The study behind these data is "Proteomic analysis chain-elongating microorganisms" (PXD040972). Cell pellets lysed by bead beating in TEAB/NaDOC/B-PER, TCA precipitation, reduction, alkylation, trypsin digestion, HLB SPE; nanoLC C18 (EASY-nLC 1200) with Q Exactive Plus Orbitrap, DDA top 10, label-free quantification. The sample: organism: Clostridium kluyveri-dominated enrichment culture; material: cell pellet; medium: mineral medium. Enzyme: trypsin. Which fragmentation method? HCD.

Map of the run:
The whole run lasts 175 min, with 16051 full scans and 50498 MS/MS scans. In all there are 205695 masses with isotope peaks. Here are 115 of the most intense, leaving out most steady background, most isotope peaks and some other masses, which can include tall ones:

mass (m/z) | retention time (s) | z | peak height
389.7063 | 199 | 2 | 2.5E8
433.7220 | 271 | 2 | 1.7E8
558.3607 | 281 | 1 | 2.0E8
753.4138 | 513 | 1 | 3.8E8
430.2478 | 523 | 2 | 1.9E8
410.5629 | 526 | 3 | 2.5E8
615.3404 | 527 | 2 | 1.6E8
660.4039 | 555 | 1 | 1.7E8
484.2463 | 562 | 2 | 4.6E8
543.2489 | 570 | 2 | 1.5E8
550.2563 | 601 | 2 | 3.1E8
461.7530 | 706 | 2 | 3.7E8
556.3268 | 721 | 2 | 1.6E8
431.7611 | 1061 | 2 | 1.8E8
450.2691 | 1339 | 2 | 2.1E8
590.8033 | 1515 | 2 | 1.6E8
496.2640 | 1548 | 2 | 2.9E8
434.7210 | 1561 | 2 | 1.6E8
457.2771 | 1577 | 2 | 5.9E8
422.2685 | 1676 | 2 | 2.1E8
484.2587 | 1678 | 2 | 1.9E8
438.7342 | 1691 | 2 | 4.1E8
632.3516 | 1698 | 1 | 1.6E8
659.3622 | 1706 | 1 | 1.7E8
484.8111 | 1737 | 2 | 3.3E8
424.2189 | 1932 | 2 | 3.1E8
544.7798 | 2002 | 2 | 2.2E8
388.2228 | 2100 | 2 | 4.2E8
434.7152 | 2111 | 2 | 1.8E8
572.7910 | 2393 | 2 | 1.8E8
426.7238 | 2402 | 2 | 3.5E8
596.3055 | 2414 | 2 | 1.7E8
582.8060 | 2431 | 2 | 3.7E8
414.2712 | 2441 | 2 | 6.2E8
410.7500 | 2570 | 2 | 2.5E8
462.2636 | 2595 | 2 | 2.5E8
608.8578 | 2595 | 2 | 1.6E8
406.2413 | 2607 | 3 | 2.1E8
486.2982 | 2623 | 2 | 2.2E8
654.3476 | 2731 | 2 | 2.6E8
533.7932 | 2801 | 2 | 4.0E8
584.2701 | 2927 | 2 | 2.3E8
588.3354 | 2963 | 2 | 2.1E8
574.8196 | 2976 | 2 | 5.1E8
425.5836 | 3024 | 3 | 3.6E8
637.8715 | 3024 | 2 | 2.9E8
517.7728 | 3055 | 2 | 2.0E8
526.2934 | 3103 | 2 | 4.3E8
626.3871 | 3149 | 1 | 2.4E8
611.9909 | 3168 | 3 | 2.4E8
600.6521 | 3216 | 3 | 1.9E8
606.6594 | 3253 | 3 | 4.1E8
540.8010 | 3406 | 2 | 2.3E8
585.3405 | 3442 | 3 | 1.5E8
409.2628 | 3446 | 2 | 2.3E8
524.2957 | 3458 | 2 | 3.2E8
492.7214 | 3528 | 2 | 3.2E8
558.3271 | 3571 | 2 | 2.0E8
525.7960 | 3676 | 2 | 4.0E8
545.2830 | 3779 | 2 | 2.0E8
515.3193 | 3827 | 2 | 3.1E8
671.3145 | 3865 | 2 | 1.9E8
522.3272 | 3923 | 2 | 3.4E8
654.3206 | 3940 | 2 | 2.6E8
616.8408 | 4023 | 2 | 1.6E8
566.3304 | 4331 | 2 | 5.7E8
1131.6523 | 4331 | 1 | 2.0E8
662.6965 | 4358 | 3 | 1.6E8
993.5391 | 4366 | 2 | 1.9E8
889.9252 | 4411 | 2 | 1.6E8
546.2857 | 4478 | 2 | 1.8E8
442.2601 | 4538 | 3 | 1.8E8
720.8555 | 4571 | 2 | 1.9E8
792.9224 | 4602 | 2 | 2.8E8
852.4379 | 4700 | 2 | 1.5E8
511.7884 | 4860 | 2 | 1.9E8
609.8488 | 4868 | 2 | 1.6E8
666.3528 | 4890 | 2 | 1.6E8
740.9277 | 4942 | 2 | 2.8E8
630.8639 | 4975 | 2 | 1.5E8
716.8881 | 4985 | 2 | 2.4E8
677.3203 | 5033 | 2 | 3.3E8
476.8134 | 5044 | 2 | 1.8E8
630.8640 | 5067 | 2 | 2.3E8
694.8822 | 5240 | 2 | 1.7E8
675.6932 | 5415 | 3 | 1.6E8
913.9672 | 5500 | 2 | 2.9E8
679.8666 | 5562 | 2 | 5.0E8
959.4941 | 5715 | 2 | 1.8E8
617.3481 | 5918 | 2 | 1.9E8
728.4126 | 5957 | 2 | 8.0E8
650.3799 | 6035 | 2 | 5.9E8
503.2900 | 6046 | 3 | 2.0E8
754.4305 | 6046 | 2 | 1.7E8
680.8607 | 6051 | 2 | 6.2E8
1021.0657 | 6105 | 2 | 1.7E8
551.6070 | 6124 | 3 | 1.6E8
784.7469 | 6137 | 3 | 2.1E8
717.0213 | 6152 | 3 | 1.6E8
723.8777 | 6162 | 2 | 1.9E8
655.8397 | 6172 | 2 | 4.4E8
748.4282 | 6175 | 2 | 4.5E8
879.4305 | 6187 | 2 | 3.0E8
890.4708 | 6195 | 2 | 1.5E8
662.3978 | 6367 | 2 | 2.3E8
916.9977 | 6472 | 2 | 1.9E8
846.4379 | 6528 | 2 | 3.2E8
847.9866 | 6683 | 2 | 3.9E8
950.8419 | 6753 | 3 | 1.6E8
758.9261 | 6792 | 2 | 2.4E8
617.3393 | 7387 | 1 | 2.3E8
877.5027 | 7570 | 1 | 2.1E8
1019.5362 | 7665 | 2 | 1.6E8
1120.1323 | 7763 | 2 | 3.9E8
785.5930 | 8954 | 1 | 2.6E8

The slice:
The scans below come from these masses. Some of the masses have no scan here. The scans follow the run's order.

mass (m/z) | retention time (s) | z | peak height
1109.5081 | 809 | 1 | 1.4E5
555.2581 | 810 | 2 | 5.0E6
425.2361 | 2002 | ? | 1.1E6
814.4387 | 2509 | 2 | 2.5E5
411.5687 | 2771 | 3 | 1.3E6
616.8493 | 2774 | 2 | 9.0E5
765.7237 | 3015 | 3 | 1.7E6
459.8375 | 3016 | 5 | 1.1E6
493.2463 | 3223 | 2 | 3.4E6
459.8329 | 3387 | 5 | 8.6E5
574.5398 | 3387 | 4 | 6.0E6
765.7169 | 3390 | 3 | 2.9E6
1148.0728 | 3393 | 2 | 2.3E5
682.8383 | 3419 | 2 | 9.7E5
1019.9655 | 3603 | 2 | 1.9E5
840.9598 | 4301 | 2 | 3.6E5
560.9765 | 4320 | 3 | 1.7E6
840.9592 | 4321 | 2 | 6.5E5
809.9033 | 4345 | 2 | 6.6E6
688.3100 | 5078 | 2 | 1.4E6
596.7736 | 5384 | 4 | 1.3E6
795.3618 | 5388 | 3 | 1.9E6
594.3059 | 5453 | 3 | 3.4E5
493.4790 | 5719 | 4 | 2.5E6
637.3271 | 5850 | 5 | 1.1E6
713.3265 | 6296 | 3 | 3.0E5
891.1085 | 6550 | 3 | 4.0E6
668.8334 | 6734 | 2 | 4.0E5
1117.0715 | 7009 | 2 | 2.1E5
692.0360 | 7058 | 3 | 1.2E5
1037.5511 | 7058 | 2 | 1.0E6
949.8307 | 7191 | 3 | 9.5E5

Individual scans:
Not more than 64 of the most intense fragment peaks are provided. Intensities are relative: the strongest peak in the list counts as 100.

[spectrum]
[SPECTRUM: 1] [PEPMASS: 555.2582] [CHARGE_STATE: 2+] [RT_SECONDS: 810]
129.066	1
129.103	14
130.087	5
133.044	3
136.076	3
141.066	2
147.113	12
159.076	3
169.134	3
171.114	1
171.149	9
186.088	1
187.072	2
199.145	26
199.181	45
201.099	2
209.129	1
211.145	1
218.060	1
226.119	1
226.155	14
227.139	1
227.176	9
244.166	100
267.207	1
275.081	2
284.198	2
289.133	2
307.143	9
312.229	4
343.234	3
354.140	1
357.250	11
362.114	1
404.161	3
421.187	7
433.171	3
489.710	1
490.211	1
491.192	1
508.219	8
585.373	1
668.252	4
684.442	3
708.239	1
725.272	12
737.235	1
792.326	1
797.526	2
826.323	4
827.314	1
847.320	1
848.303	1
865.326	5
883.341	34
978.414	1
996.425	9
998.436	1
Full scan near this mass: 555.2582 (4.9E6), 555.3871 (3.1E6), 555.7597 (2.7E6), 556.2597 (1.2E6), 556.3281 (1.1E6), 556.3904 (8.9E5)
Putative peptide: ILGTGC(cam)SNC(cam)K (prob. 99%)
What each peak is:
ion	m/z
y1-H2O+	129.103
y1-NH3+	130.087
Imm-C(cam)	133.044
int(GT-H2O)	141.066
y1+	147.113
int(GT)	159.076
int(LG)	171.114
a2+	199.181
int(GC(cam))	218.060
b2+	227.176
int(NC(cam))	275.081
b3+	284.198
y2-H2O+	289.133
y2+	307.143
int(C(cam)SN)	362.114
y3-NH3+	404.161
y3+	421.187
y8-H2O++	433.171
y9-H2O++	489.710
y4-H2O+	490.211
y4-NH3+	491.192
y4+	508.219
y5+	668.252
y6-NH3+	708.239
y6+	725.272
y7+	826.323
y8-H2O+	865.326
y8+	883.341
y9-H2O+	978.414
y9+	996.425

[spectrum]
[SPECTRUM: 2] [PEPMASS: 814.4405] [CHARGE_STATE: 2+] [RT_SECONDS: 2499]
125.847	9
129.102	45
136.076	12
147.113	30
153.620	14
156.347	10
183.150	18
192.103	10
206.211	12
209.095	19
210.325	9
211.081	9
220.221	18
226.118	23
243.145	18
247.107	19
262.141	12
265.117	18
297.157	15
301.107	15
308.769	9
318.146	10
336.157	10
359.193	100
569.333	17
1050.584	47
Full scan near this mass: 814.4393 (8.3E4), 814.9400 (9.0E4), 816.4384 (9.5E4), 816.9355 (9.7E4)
Putative peptide: YTANKPIEAAPIPDK (prob. 99%)
What each peak is:
ion	m/z
y1-H2O+	129.102
Imm-Y	136.076
y1+	147.113
int(NK)	243.145
b2-H2O+	247.107
y2+	262.141
b2+	265.117
b3-H2O+	318.146
b3+	336.157
y3+	359.193
y5+	569.333
y10+	1050.584

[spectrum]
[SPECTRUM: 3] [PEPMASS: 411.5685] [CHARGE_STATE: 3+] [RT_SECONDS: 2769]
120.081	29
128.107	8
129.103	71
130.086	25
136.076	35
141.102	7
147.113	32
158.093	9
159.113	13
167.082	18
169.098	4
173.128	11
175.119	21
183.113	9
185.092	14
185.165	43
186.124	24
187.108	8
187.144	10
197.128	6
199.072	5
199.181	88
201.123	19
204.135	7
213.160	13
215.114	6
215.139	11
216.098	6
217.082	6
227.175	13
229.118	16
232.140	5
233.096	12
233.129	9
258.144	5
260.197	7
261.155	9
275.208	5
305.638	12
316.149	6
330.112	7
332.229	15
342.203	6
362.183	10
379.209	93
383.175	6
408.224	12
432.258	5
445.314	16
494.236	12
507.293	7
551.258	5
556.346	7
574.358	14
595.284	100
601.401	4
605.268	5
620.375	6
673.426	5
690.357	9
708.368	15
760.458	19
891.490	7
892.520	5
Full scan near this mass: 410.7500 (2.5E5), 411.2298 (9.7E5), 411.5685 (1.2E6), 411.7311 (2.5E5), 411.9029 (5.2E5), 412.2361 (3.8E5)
Putative peptide: LVEMSVELGKK (prob. 99%)
What each peak is:
ion	m/z
y1-H2O+	129.103
y1-NH3+	130.086
y1+	147.113
a2+	185.165
b2+	213.160
y2+	275.208
y3+	332.229
b3+	342.203
y4+	445.314
y5-H2O+	556.346
y5+	574.358
y6+	673.426
y7+	760.458
y8+	891.490

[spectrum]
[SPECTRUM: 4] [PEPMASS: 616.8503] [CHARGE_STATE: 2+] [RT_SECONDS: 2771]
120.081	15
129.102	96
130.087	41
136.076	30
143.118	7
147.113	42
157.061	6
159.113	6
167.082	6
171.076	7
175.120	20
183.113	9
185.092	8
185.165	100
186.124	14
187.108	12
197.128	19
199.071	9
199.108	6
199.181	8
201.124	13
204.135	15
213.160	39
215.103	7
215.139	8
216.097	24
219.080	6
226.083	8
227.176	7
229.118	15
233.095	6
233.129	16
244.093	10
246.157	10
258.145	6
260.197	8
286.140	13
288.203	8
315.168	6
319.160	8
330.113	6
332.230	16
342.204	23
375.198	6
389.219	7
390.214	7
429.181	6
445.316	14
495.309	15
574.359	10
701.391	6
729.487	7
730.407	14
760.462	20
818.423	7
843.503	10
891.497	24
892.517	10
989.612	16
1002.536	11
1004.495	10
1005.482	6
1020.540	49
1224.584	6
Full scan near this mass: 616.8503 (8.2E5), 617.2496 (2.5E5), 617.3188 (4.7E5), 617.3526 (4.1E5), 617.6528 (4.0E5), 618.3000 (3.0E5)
Same neutral mass as scan 3, at another charge and at about the same time. Shared peaks include that scan's b2+, b3+, y1+, y3+, y4+, y5+, y7+ and y8+.
Putative peptide: LVEMSVELGKK (prob. 98%)
What each peak is:
ion	m/z
y1-H2O+	129.102
y1-NH3+	130.087
y1+	147.113
a2+	185.165
b2+	213.160
y3+	332.230
b3+	342.204
y4+	445.316
y5+	574.359
y7+	760.462
y8+	891.497
y9-H2O+	1002.536
y9+	1020.540

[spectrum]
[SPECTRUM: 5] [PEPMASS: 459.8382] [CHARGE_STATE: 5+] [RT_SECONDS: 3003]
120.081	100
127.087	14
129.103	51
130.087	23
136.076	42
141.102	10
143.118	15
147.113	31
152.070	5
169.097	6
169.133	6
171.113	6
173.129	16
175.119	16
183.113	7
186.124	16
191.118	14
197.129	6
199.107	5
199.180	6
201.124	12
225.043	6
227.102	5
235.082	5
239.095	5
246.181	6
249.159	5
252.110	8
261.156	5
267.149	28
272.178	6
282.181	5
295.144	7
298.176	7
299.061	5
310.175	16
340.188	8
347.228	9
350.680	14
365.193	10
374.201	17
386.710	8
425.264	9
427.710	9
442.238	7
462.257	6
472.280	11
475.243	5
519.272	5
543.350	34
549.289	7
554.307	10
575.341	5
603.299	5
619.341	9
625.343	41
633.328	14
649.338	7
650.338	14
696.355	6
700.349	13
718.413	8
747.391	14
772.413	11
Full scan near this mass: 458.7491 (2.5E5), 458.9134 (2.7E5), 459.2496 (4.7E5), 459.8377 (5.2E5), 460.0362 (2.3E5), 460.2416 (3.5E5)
Putative peptide: NVLNHIQKEEQQHGESIYK with an M+1 precursor (prob. 55%); or another sequence or form (prob. 45%)
What each peak is:
ion	m/z
y1-H2O+	129.103
y1-NH3+	130.087
Imm-Y	136.076
y1+	147.113
a2+	186.124
y2+	310.175
y6+	696.355

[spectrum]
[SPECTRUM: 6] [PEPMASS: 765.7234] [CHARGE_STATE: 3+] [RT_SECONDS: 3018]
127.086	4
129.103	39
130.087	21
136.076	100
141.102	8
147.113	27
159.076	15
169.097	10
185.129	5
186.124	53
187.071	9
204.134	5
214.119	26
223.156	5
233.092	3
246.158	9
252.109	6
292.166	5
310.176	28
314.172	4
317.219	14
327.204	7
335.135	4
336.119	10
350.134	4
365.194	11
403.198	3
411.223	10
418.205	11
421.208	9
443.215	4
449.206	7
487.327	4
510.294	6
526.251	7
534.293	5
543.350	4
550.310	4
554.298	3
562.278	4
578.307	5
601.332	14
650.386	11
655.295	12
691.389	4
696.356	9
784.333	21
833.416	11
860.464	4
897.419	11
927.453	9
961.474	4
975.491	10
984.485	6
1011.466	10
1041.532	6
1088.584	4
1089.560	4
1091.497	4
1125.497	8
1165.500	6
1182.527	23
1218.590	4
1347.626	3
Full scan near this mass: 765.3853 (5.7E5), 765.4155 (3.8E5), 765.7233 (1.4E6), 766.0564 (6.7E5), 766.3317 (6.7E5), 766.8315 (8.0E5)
Putative peptide: NVLNHIQKEEQQHGESIYK with an M+1 precursor (prob. 99%)
What each peak is:
ion	m/z
y1-H2O+	129.103
y1-NH3+	130.087
Imm-Y	136.076
y1+	147.113
int(GE-CO)	159.076
a2+	186.124
int(GE)	187.071
b2+	214.119
int(NH)	252.109
y2-H2O+	292.166
y2+	310.176
b3+	327.204
int(LNH)	365.194
y4+	510.294
a5+	550.310
b5+	578.307
b6+	691.389
y6+	696.356
y7+	833.416
y15++	927.453
y8+	961.474
y16++	984.485
y11+	1347.626

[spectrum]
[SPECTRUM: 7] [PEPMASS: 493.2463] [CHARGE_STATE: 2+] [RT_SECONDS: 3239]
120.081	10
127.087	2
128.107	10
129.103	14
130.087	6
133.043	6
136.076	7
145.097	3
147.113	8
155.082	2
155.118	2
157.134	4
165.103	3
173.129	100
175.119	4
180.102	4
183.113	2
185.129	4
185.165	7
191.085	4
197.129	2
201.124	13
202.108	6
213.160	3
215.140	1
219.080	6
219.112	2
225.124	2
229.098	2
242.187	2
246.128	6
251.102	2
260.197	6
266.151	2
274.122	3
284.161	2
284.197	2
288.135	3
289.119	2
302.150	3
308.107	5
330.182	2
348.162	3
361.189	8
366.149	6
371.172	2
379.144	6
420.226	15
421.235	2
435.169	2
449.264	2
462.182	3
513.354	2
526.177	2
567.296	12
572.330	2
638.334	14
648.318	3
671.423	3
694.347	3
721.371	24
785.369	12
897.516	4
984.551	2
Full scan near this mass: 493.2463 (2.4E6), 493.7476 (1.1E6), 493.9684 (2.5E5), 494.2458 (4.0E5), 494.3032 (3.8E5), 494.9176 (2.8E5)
Putative peptide: SIM(ox)AFC(cam)LK (prob. 99%)
What each peak is:
ion	m/z
Imm-F	120.081
y1-H2O+	129.103
y1-NH3+	130.087
Imm-C(cam)	133.043
y1+	147.113
a2+	173.129
b2-H2O+	183.113
int(M(ox)A-CO)	191.085
b2+	201.124
int(M(ox)A)	219.080
int(AF)	219.112
y2-H2O+	242.187
int(C(cam)L-CO)	246.128
y2+	260.197
int(C(cam)L)	274.122
b3-CH4SO+	284.161
int(FC(cam))	308.107
b3+	348.162
int(M(ox)AF)	366.149
int(AFC(cam))	379.144
y3+	420.226
int(M(ox)AFC(cam))	526.177
y4+	567.296
y5+	638.334
y6-CH4SO+	721.371
y6+	785.369

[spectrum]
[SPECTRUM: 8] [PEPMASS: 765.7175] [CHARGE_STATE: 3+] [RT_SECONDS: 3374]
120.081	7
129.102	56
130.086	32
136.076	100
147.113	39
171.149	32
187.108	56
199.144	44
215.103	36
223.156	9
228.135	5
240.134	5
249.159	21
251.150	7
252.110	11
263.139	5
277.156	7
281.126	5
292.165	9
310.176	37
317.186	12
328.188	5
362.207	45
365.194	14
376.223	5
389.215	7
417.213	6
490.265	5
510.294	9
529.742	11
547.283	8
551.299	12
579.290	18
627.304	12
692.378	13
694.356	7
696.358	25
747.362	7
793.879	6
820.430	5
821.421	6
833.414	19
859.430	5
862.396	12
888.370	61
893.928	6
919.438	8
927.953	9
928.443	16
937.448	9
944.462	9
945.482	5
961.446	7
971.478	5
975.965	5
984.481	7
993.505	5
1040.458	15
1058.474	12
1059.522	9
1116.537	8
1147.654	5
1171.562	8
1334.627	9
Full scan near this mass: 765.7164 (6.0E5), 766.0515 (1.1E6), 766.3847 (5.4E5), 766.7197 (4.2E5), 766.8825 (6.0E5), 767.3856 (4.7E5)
Putative peptide: N(deam)VLNHIQKEEQQHGESIYK (prob. 98%)
What each peak is:
ion	m/z
y1-H2O+	129.102
y1-NH3+	130.086
Imm-Y	136.076
y1+	147.113
a2+	187.108
b2+	215.103
int(HI-CO)	223.156
int(LN)	228.135
int(IY-CO)	249.159
int(HI)	251.150
int(NH)	252.110
int(IY)	277.156
y2-H2O+	292.165
y2+	310.176
b3+	328.188
int(LNH)	365.194
y7++	417.213
y4+	510.294
a5+	551.299
b5+	579.290
b6+	692.378
y17+++	694.356
y6+	696.358
y13-NH3++	793.879
b7+	820.430
y7+	833.414
b16-H2O++	927.953
b16-NH3++	928.443
y8-NH3+	944.462
y16-NH3++	975.965
y16++	984.481
b17++	993.505

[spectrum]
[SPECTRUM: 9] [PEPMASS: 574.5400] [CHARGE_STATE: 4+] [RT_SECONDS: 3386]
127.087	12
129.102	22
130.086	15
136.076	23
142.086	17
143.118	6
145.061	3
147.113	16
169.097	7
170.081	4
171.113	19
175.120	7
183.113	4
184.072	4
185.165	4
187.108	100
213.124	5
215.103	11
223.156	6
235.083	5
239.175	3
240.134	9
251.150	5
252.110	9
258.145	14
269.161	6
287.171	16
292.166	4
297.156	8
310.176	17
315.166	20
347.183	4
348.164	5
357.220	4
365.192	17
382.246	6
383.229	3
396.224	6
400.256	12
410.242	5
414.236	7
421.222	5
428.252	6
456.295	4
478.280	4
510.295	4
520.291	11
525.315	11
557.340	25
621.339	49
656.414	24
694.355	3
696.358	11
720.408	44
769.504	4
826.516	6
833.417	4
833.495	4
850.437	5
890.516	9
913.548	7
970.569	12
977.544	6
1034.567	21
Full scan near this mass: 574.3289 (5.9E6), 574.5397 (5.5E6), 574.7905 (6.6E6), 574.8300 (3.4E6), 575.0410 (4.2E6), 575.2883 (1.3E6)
Same neutral mass as scan 8, at another charge and at about the same time. Recurring here: scan 8's b2+, y1+, y2+, y4+, y6+, y7+ and y17+++.
Putative peptide: N(deam)VLNHIQKEEQQHGESIYK (prob. 85%); or another sequence or form (prob. 15%)
What each peak is:
ion	m/z
y1-H2O+	129.102
y1-NH3+	130.086
Imm-Y	136.076
y1+	147.113
a2+	187.108
b2+	215.103
y2-H2O+	292.166
y2+	310.176
int(LNH)	365.192
int(LNHI)	478.280
y4+	510.295
y17+++	694.355
y6+	696.358
y7+	833.417

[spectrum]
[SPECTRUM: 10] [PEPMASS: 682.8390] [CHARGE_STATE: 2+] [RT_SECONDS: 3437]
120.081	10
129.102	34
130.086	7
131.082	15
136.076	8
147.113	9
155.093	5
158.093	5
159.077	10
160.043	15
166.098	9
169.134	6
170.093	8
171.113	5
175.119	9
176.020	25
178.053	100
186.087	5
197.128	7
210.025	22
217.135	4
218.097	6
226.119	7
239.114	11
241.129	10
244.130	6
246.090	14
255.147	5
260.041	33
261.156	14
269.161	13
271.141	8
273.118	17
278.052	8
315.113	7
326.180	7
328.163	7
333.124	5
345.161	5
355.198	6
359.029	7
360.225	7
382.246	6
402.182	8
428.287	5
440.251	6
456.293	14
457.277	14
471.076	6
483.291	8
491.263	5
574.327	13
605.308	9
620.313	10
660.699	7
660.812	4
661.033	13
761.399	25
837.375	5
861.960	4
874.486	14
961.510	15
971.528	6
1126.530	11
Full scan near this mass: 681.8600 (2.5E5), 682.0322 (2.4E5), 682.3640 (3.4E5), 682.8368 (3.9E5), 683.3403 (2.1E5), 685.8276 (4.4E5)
Putative peptide: SANMSIGVNMVNK (prob. 99%)
What each peak is:
ion	m/z
y1-H2O+	129.102
y1-NH3+	130.086
a2+	131.082
y1+	147.113
b2+	159.077
y2-NH3+	244.130
y2+	261.156
int(GVN)	271.141
b3+	273.118
int(NMS-H2O)	315.113
int(NMS)	333.124
int(VNM)	345.161
y3+	360.225
int(GVNM)	402.182
y4+	491.263
y5+	605.308
y7+	761.399
y8+	874.486
y9+	961.510

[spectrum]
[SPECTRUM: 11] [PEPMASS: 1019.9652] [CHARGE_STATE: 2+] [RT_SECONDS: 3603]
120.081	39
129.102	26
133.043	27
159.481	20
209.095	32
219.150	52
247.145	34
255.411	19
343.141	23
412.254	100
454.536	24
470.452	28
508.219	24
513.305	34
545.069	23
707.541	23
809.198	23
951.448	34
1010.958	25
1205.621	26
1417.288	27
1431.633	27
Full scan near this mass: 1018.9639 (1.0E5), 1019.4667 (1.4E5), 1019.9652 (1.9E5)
Putative peptide: no confident match

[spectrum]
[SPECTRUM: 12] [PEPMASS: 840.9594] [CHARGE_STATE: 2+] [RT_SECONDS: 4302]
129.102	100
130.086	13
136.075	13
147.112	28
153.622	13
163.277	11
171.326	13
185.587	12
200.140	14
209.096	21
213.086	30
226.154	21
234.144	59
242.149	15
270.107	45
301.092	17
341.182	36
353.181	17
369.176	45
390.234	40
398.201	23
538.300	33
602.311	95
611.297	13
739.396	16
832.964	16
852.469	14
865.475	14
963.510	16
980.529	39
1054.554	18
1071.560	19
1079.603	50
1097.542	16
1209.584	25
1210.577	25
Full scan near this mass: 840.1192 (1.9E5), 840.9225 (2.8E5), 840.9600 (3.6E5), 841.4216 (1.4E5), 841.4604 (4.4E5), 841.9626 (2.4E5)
Putative peptide: KPGDVIEIQVPDGVSK (prob. 99%)
What each peak is:
ion	m/z
y1-H2O+	129.102
y1-NH3+	130.086
y1+	147.112
int(PD)	213.086
b2+	226.154
y2+	234.144
int(IQ)	242.149
int(PGD)	270.107
int(PGDV)	369.176
y4+	390.234
b4+	398.201
y6+	602.311
int(PGDVIE)	611.297
b7+	739.396
b8+	852.469
b9-NH3+	963.510
b9+	980.529
y10-NH3+	1054.554
y10+	1071.560
b10+	1079.603

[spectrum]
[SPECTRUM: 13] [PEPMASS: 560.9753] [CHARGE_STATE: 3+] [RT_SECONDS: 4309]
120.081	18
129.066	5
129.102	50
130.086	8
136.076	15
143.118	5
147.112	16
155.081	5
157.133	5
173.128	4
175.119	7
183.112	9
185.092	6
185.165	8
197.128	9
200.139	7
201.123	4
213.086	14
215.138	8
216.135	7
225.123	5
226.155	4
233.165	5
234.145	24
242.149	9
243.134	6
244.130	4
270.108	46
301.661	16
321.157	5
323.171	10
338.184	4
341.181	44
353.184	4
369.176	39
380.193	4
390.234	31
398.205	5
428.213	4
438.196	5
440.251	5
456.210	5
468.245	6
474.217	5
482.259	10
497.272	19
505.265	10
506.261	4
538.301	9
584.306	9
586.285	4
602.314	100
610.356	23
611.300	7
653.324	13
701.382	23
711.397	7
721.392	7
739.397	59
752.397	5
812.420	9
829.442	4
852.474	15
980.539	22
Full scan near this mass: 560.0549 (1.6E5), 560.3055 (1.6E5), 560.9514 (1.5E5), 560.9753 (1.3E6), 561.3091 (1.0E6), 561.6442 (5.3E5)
The same neutral mass as scan 12, at another charge and at about the same time. Shared peaks include that scan's b4+, b7+, b8+, b9+, y1+, y2+, y4+ and y6+.
Putative peptide: KPGDVIEIQVPDGVSK (prob. 99%)
What each peak is:
ion	m/z
y1-H2O+	129.102
y1-NH3+	130.086
y1+	147.112
int(PG)	155.081
int(PD-CO)	185.092
int(VP)	197.128
int(PD)	213.086
int(IE-CO)	215.138
y2-H2O+	216.135
int(IE-H2O)	225.123
b2+	226.155
y2+	234.145
int(IQ)	242.149
int(IE)	243.134
y5-H2O++	244.130
int(PGD)	270.108
y6++	301.661
int(PGDV)	369.176
b4-H2O+	380.193
y4+	390.234
b4+	398.205
int(PDGVS)	456.210
b9-NH3++	482.259
b5+	497.272
y5+	505.265
y6-H2O+	584.306
y6+	602.314
b6+	610.356
int(PGDVIE)	611.300
y7+	701.382
b7-H2O+	721.392
b7+	739.397
y8-NH3+	812.420
y8+	829.442
b8+	852.474
b9+	980.539

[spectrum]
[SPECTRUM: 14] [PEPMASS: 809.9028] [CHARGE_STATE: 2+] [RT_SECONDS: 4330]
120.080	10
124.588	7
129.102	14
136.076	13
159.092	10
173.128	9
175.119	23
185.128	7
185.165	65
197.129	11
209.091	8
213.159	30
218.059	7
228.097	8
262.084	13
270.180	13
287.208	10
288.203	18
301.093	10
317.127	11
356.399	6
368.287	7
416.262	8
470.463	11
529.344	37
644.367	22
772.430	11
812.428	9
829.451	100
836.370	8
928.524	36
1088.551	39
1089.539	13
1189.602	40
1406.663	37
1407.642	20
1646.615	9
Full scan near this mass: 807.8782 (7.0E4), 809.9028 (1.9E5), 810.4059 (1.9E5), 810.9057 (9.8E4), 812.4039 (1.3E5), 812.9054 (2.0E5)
Putative peptide: LVGC(cam)TC(cam)VGQDLQLR (prob. 99%)
What each peak is:
ion	m/z
y1+	175.119
a2+	185.165
b2+	213.159
int(GC(cam))	218.059
int(C(cam)T)	262.084
b3+	270.180
y2+	288.203
int(VGC(cam))	317.127
y3+	416.262
y4+	529.344
y5+	644.367
y6+	772.430
y7-NH3+	812.428
y7+	829.451
y8+	928.524
y9+	1088.551
y10+	1189.602
y12+	1406.663

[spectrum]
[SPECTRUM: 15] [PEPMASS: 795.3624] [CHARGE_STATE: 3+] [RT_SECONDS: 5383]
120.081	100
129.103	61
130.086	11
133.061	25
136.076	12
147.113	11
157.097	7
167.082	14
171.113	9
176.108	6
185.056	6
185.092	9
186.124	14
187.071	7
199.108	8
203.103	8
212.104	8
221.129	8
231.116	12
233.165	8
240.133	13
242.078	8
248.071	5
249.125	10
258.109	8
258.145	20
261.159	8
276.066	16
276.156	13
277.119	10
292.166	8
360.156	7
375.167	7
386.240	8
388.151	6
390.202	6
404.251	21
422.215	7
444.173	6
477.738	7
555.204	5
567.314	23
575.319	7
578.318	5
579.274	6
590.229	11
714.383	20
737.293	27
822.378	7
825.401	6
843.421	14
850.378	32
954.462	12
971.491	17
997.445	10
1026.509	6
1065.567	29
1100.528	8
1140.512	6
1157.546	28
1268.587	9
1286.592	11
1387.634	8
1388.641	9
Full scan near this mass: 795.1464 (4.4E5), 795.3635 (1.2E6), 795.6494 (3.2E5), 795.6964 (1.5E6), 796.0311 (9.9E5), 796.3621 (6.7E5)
Putative peptide: DC(cam)GKEFIFTEGEQEFYKEK (prob. 99%)
What each peak is:
ion	m/z
Imm-F	120.081
y1-H2O+	129.103
y1-NH3+	130.086
Imm-Y	136.076
y1+	147.113
int(GK)	186.124
int(EG)	187.071
int(FT-CO)	221.129
int(FI-CO)	233.165
a2+	248.071
int(FT)	249.125
int(EQ)	258.109
y2-H2O+	258.145
int(FI)	261.159
b2+	276.066
y2+	276.156
int(EF)	277.119
int(YK)	292.166
y3-H2O+	386.240
int(EFI)	390.202
y3+	404.251
y6++	422.215
int(EGEQ)	444.173
y4+	567.314
y9++	579.274
b5+	590.229
y5+	714.383
b6+	737.293
a7+	822.378
y6+	843.421
b7+	850.378
y7-NH3+	954.462
y7+	971.491
b8+	997.445
y16++	1026.509
y8+	1100.528
y9-NH3+	1140.512
y9+	1157.546
y10-H2O+	1268.587
y10+	1286.592
y11+	1387.634
y11+ isotope	1388.641

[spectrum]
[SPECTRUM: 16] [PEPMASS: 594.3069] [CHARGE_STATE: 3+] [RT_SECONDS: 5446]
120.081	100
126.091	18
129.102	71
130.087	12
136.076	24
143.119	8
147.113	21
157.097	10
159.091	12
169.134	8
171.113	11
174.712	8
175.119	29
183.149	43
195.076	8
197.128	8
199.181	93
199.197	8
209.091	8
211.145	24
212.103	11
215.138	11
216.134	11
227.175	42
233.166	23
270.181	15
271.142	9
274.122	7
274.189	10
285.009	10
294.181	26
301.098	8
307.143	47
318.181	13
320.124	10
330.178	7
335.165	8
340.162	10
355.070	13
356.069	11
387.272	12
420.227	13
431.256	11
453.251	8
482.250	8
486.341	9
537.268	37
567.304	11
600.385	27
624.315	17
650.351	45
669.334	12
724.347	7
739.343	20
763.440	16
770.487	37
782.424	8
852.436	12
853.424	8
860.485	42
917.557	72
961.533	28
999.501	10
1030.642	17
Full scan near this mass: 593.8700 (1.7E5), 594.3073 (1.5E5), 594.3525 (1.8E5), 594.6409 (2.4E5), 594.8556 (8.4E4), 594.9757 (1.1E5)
Putative peptide: SKNPNQIFLDGFIC(cam)K (prob. 99%)
What each peak is:
ion	m/z
Imm-F	120.081
y1-H2O+	129.102
y1-NH3+	130.087
y1+	147.113
b2+	216.134
b5++	271.142
y2+	307.143
int(GFI)	318.181
int(DGF)	320.124
b3+	330.178
b6++	335.165
int(PNQ)	340.162
y3+	420.227
y4+	567.304
y5+	624.315
b6+	669.334
y6+	739.343
b7+	782.424
y7+	852.436
y8+	999.501

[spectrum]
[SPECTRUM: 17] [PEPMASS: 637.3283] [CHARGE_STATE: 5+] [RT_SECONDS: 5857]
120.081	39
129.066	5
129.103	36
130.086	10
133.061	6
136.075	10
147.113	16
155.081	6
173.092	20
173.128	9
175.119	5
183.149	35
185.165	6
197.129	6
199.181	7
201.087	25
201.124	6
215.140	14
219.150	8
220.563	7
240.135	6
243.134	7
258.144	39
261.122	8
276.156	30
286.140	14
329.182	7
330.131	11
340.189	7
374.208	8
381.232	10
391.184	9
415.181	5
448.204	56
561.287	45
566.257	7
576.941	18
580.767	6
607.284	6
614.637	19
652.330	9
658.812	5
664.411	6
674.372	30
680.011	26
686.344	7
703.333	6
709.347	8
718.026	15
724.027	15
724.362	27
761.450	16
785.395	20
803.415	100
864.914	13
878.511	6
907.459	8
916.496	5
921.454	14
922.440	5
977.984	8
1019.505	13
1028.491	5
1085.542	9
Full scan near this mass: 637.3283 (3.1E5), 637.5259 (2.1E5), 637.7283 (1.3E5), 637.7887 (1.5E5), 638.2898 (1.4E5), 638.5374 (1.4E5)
Putative peptide: AEEVHHAKEEGVQFHLLTNPIEILGDEK (prob. 99%)
What each peak is:
ion	m/z
Imm-F	120.081
y1-H2O+	129.103
y1-NH3+	130.086
y1+	147.113
a2+	173.092
int(LT-H2O)	197.129
b2+	201.087
int(LT)	215.140
int(IE)	243.134
y2-H2O+	258.144
y2+	276.156
int(EGV)	286.140
int(AKE)	329.182
b3+	330.131
int(PIE)	340.189
y3+	391.184
int(EEGV)	415.181
y4+	448.204
y5+	561.287
b5+	566.257
b15+++	576.941
b10++	580.767
b16+++	614.637
b17+++	652.330
b12++	658.812
y6+	674.372
b19+++	724.027
b19+++ isotope	724.362
y7+	803.415
b15++	864.914
y8+	916.496
b16++	921.454
b17++	977.984
b18-H2O++	1019.505
b19++	1085.542

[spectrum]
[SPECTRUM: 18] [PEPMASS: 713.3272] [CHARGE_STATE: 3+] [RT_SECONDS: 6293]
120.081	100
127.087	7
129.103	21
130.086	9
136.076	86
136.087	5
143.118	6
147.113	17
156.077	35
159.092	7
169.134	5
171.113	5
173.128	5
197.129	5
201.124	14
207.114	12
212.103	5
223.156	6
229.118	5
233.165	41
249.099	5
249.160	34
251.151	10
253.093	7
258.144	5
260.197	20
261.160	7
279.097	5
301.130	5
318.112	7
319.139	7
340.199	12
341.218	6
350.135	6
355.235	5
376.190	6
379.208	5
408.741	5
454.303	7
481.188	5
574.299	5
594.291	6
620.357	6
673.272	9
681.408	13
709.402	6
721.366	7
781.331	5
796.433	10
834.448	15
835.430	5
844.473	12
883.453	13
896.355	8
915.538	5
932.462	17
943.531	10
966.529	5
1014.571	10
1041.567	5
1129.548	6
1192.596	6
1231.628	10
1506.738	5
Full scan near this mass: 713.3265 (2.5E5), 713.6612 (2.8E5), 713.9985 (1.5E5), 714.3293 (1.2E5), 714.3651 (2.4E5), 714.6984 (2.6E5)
Putative peptide: IYDAMLHDGLIDSFNNYH (prob. 70%); or another sequence or form (prob. 30%)
What each peak is:
ion	m/z
Imm-F	120.081
Imm-Y	136.076
y1+	156.077
a2+	249.160
y2-H2O+	301.130
int(DAM)	318.112
y2+	319.139
int(YDA)	350.135
y6+	781.331
y7+	896.355
b10+	1129.548

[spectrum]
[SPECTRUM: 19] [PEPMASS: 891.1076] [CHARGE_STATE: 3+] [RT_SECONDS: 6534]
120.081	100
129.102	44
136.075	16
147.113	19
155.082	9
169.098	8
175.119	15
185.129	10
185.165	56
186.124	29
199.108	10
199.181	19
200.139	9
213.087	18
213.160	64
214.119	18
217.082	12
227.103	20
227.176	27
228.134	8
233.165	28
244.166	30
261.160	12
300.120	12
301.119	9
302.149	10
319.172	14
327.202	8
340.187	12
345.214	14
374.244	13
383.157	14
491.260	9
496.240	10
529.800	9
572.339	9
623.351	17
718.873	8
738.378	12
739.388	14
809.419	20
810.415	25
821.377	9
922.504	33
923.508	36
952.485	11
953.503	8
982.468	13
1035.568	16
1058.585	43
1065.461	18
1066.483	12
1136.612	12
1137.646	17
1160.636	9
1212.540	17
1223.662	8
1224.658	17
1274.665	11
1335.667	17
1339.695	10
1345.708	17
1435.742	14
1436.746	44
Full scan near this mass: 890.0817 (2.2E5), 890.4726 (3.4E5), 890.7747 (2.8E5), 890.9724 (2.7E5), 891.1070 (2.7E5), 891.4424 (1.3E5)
Putative peptide: FIKGEC(cam)DTNFIADTPELFNITPK with an M+1 precursor (prob. 90%)
What each peak is:
ion	m/z
Imm-F	120.081
y1-H2O+	129.102
y1+	147.113
b3-H2O++	186.124
a2+	233.165
y2+	244.166
b2+	261.160
y3-H2O+	327.202
int(PEL)	340.187
y3+	345.214
y9++	529.800
y5+	572.339
y9+	1058.585
b9+	1065.461
b10+	1212.540
y11+	1274.665
prec++	1335.667
y12+	1345.708

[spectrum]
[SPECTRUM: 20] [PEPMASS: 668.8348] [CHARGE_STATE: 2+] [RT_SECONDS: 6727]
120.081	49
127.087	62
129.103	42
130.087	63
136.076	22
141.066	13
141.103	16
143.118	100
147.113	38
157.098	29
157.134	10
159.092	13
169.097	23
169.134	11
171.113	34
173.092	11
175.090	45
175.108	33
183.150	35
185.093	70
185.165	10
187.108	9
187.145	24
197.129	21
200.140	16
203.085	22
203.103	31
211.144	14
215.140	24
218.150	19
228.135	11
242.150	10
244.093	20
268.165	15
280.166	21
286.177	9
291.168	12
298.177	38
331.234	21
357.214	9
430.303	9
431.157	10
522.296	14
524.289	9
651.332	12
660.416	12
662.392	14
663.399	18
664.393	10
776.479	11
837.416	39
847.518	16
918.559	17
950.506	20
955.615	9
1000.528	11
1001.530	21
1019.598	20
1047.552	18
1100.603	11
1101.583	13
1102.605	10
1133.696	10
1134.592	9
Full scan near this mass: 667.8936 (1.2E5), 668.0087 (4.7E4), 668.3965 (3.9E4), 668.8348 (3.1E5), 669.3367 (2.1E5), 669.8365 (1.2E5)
Putative peptide: AMSPLWEDFIK (prob. 99%)
What each peak is:
ion	m/z
Imm-F	120.081
y1-H2O+	129.103
y1-NH3+	130.087
y1+	147.113
Imm-W	159.092
a2+	175.090
b2+	203.085
int(SPL-H2O)	280.166
int(SPL)	298.177
int(WED)	431.157
y4+	522.296
y8++	524.289
y5+	651.332
y6+	837.416
y7+	950.506
y8+	1047.552
y9+	1134.592

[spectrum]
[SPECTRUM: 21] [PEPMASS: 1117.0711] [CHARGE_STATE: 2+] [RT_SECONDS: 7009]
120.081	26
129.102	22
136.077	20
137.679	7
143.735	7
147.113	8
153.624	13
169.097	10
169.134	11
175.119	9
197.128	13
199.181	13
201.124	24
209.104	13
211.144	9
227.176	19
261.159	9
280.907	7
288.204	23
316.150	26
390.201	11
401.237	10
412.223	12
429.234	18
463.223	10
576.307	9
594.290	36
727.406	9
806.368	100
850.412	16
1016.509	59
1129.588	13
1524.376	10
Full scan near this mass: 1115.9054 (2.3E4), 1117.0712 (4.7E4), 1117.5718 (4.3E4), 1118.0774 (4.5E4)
Putative peptide: ILSDIFTGEQLPIPDGFNEK (prob. 90%)
What each peak is:
ion	m/z
Imm-F	120.081
y1-H2O+	129.102
y1+	147.113
a2+	199.181
int(LS)	201.124
int(LP)	211.144
b2+	227.176
int(IF)	261.159
int(LSD)	316.150
y3+	390.201
a4+	401.237
b4+	429.234
int(SDIF)	463.223
y5+	594.290
y7+	806.368
y9+	1016.509
y10+	1129.588

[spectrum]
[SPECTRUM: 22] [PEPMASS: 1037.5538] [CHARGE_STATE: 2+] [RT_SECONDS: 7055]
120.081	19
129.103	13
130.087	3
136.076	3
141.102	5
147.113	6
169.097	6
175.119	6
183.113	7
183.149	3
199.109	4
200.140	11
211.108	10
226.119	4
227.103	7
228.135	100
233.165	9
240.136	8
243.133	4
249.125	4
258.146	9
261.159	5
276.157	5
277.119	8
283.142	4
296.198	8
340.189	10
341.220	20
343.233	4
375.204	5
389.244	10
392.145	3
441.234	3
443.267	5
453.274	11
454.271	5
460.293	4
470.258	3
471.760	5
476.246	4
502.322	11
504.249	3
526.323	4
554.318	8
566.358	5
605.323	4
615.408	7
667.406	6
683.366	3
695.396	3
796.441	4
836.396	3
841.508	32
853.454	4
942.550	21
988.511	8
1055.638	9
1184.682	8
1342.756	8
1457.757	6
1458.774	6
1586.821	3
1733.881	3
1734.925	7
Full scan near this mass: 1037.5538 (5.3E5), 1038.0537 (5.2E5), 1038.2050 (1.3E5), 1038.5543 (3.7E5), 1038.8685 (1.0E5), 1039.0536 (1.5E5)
Putative peptide: LNIFEDGTEITPELLIEK (prob. 99%)
What each peak is:
ion	m/z
Imm-F	120.081
y1-H2O+	129.103
y1-NH3+	130.087
y1+	147.113
int(TP)	199.109
a2+	200.140
b2-NH3+	211.108
int(PE)	227.103
b2+	228.135
int(IF-CO)	233.165
int(EI)	243.133
int(FE-CO)	249.125
y2-H2O+	258.146
int(IF)	261.159
y2+	276.157
int(FE)	277.119
int(PEL)	340.189
b3+	341.220
int(NIF)	375.204
y3+	389.244
int(FED)	392.145
int(EITP)	441.234
int(PELL)	453.274
y4+	502.322
int(NIFE)	504.249
int(PELLI)	566.358
y5+	615.408
int(PELLIE)	695.396
y7+	841.508
y8+	942.550
y9+	1055.638
y10+	1184.682
y12+	1342.756
y13+	1457.757
y14+	1586.821
y15+	1733.881

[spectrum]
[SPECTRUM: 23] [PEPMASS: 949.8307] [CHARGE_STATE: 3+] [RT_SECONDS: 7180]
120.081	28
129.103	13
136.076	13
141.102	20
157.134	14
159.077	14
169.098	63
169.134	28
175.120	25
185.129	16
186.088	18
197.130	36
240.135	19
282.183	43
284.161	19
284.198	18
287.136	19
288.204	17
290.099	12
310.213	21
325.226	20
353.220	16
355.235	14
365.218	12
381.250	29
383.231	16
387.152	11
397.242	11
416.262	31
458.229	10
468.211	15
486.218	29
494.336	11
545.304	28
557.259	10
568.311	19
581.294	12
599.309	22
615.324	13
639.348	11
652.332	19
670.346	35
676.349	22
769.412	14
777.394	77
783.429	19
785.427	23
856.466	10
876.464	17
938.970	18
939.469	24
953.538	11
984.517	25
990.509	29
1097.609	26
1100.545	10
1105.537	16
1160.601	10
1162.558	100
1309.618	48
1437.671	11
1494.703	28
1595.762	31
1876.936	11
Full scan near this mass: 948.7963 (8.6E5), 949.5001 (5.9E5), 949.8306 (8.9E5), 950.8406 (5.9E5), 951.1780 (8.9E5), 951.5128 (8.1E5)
Putative peptide: SDSPVIAIVAP(ox)AITGQFGDNVTMEQLR with an M+2 precursor (prob. 90%)
What each peak is:
ion	m/z
Imm-F	120.081
int(IA-CO)	157.134
int(TG)	159.077
int(PV-CO)	169.134
y1+	175.120
int(IA)	185.129
int(GQ)	186.088
int(PV)	197.130
int(SPV)	284.161
int(VIA)	284.198
int(TGQ)	287.136
y2+	288.204
b3+	290.099
int(PVI)	310.213
int(AIVA)	355.235
int(PVIA)	381.250
b4+	387.152
y3+	416.262
a5+	458.229
b5-H2O+	468.211
b5+	486.218
int(PVIAI)	494.336
y4+	545.304
b6-H2O+	581.294
b6+	599.309
b7-H2O+	652.332
b7+	670.346
y5+	676.349
y6+	777.394
b8+	783.429
y7+	876.464
b10+	953.538
y8+	990.509
y9+	1105.537
y10+	1162.558
y11+	1309.618
y12+	1437.671
y13+	1494.703
y14+	1595.762

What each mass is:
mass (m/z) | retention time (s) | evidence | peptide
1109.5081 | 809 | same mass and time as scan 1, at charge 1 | ILGTGC(cam)SNC(cam)K
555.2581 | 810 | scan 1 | ILGTGC(cam)SNC(cam)K
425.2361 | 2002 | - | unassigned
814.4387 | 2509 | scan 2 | YTANKPIEAAPIPDK
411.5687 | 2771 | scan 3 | LVEMSVELGKK
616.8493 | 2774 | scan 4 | LVEMSVELGKK
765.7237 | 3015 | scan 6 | NVLNHIQKEEQQHGESIYK with an M+1 precursor
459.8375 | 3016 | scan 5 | NVLNHIQKEEQQHGESIYK with an M+1 precursor (uncertain)
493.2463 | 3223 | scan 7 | SIM(ox)AFC(cam)LK
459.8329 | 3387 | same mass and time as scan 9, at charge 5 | N(deam)VLNHIQKEEQQHGESIYK
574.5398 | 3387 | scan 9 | N(deam)VLNHIQKEEQQHGESIYK
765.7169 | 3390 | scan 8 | N(deam)VLNHIQKEEQQHGESIYK
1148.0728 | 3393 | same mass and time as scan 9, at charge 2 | N(deam)VLNHIQKEEQQHGESIYK
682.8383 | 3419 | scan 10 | SANMSIGVNMVNK
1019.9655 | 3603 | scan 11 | unassigned
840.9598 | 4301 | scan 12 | KPGDVIEIQVPDGVSK
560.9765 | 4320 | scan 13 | KPGDVIEIQVPDGVSK
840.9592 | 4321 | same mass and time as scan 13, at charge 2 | KPGDVIEIQVPDGVSK
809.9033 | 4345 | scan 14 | LVGC(cam)TC(cam)VGQDLQLR
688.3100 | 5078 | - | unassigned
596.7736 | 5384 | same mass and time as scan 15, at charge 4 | DC(cam)GKEFIFTEGEQEFYKEK
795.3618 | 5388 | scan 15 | DC(cam)GKEFIFTEGEQEFYKEK
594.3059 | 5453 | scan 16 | SKNPNQIFLDGFIC(cam)K
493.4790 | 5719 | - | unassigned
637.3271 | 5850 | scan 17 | AEEVHHAKEEGVQFHLLTNPIEILGDEK
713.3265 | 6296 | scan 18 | IYDAMLHDGLIDSFNNYH (uncertain)
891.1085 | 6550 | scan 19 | FIKGEC(cam)DTNFIADTPELFNITPK with an M+1 precursor
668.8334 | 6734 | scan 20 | AMSPLWEDFIK
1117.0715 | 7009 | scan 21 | ILSDIFTGEQLPIPDGFNEK
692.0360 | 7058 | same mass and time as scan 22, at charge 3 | LNIFEDGTEITPELLIEK
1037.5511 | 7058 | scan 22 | LNIFEDGTEITPELLIEK
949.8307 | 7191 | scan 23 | SDSPVIAIVAP(ox)AITGQFGDNVTMEQLR with an M+2 precursor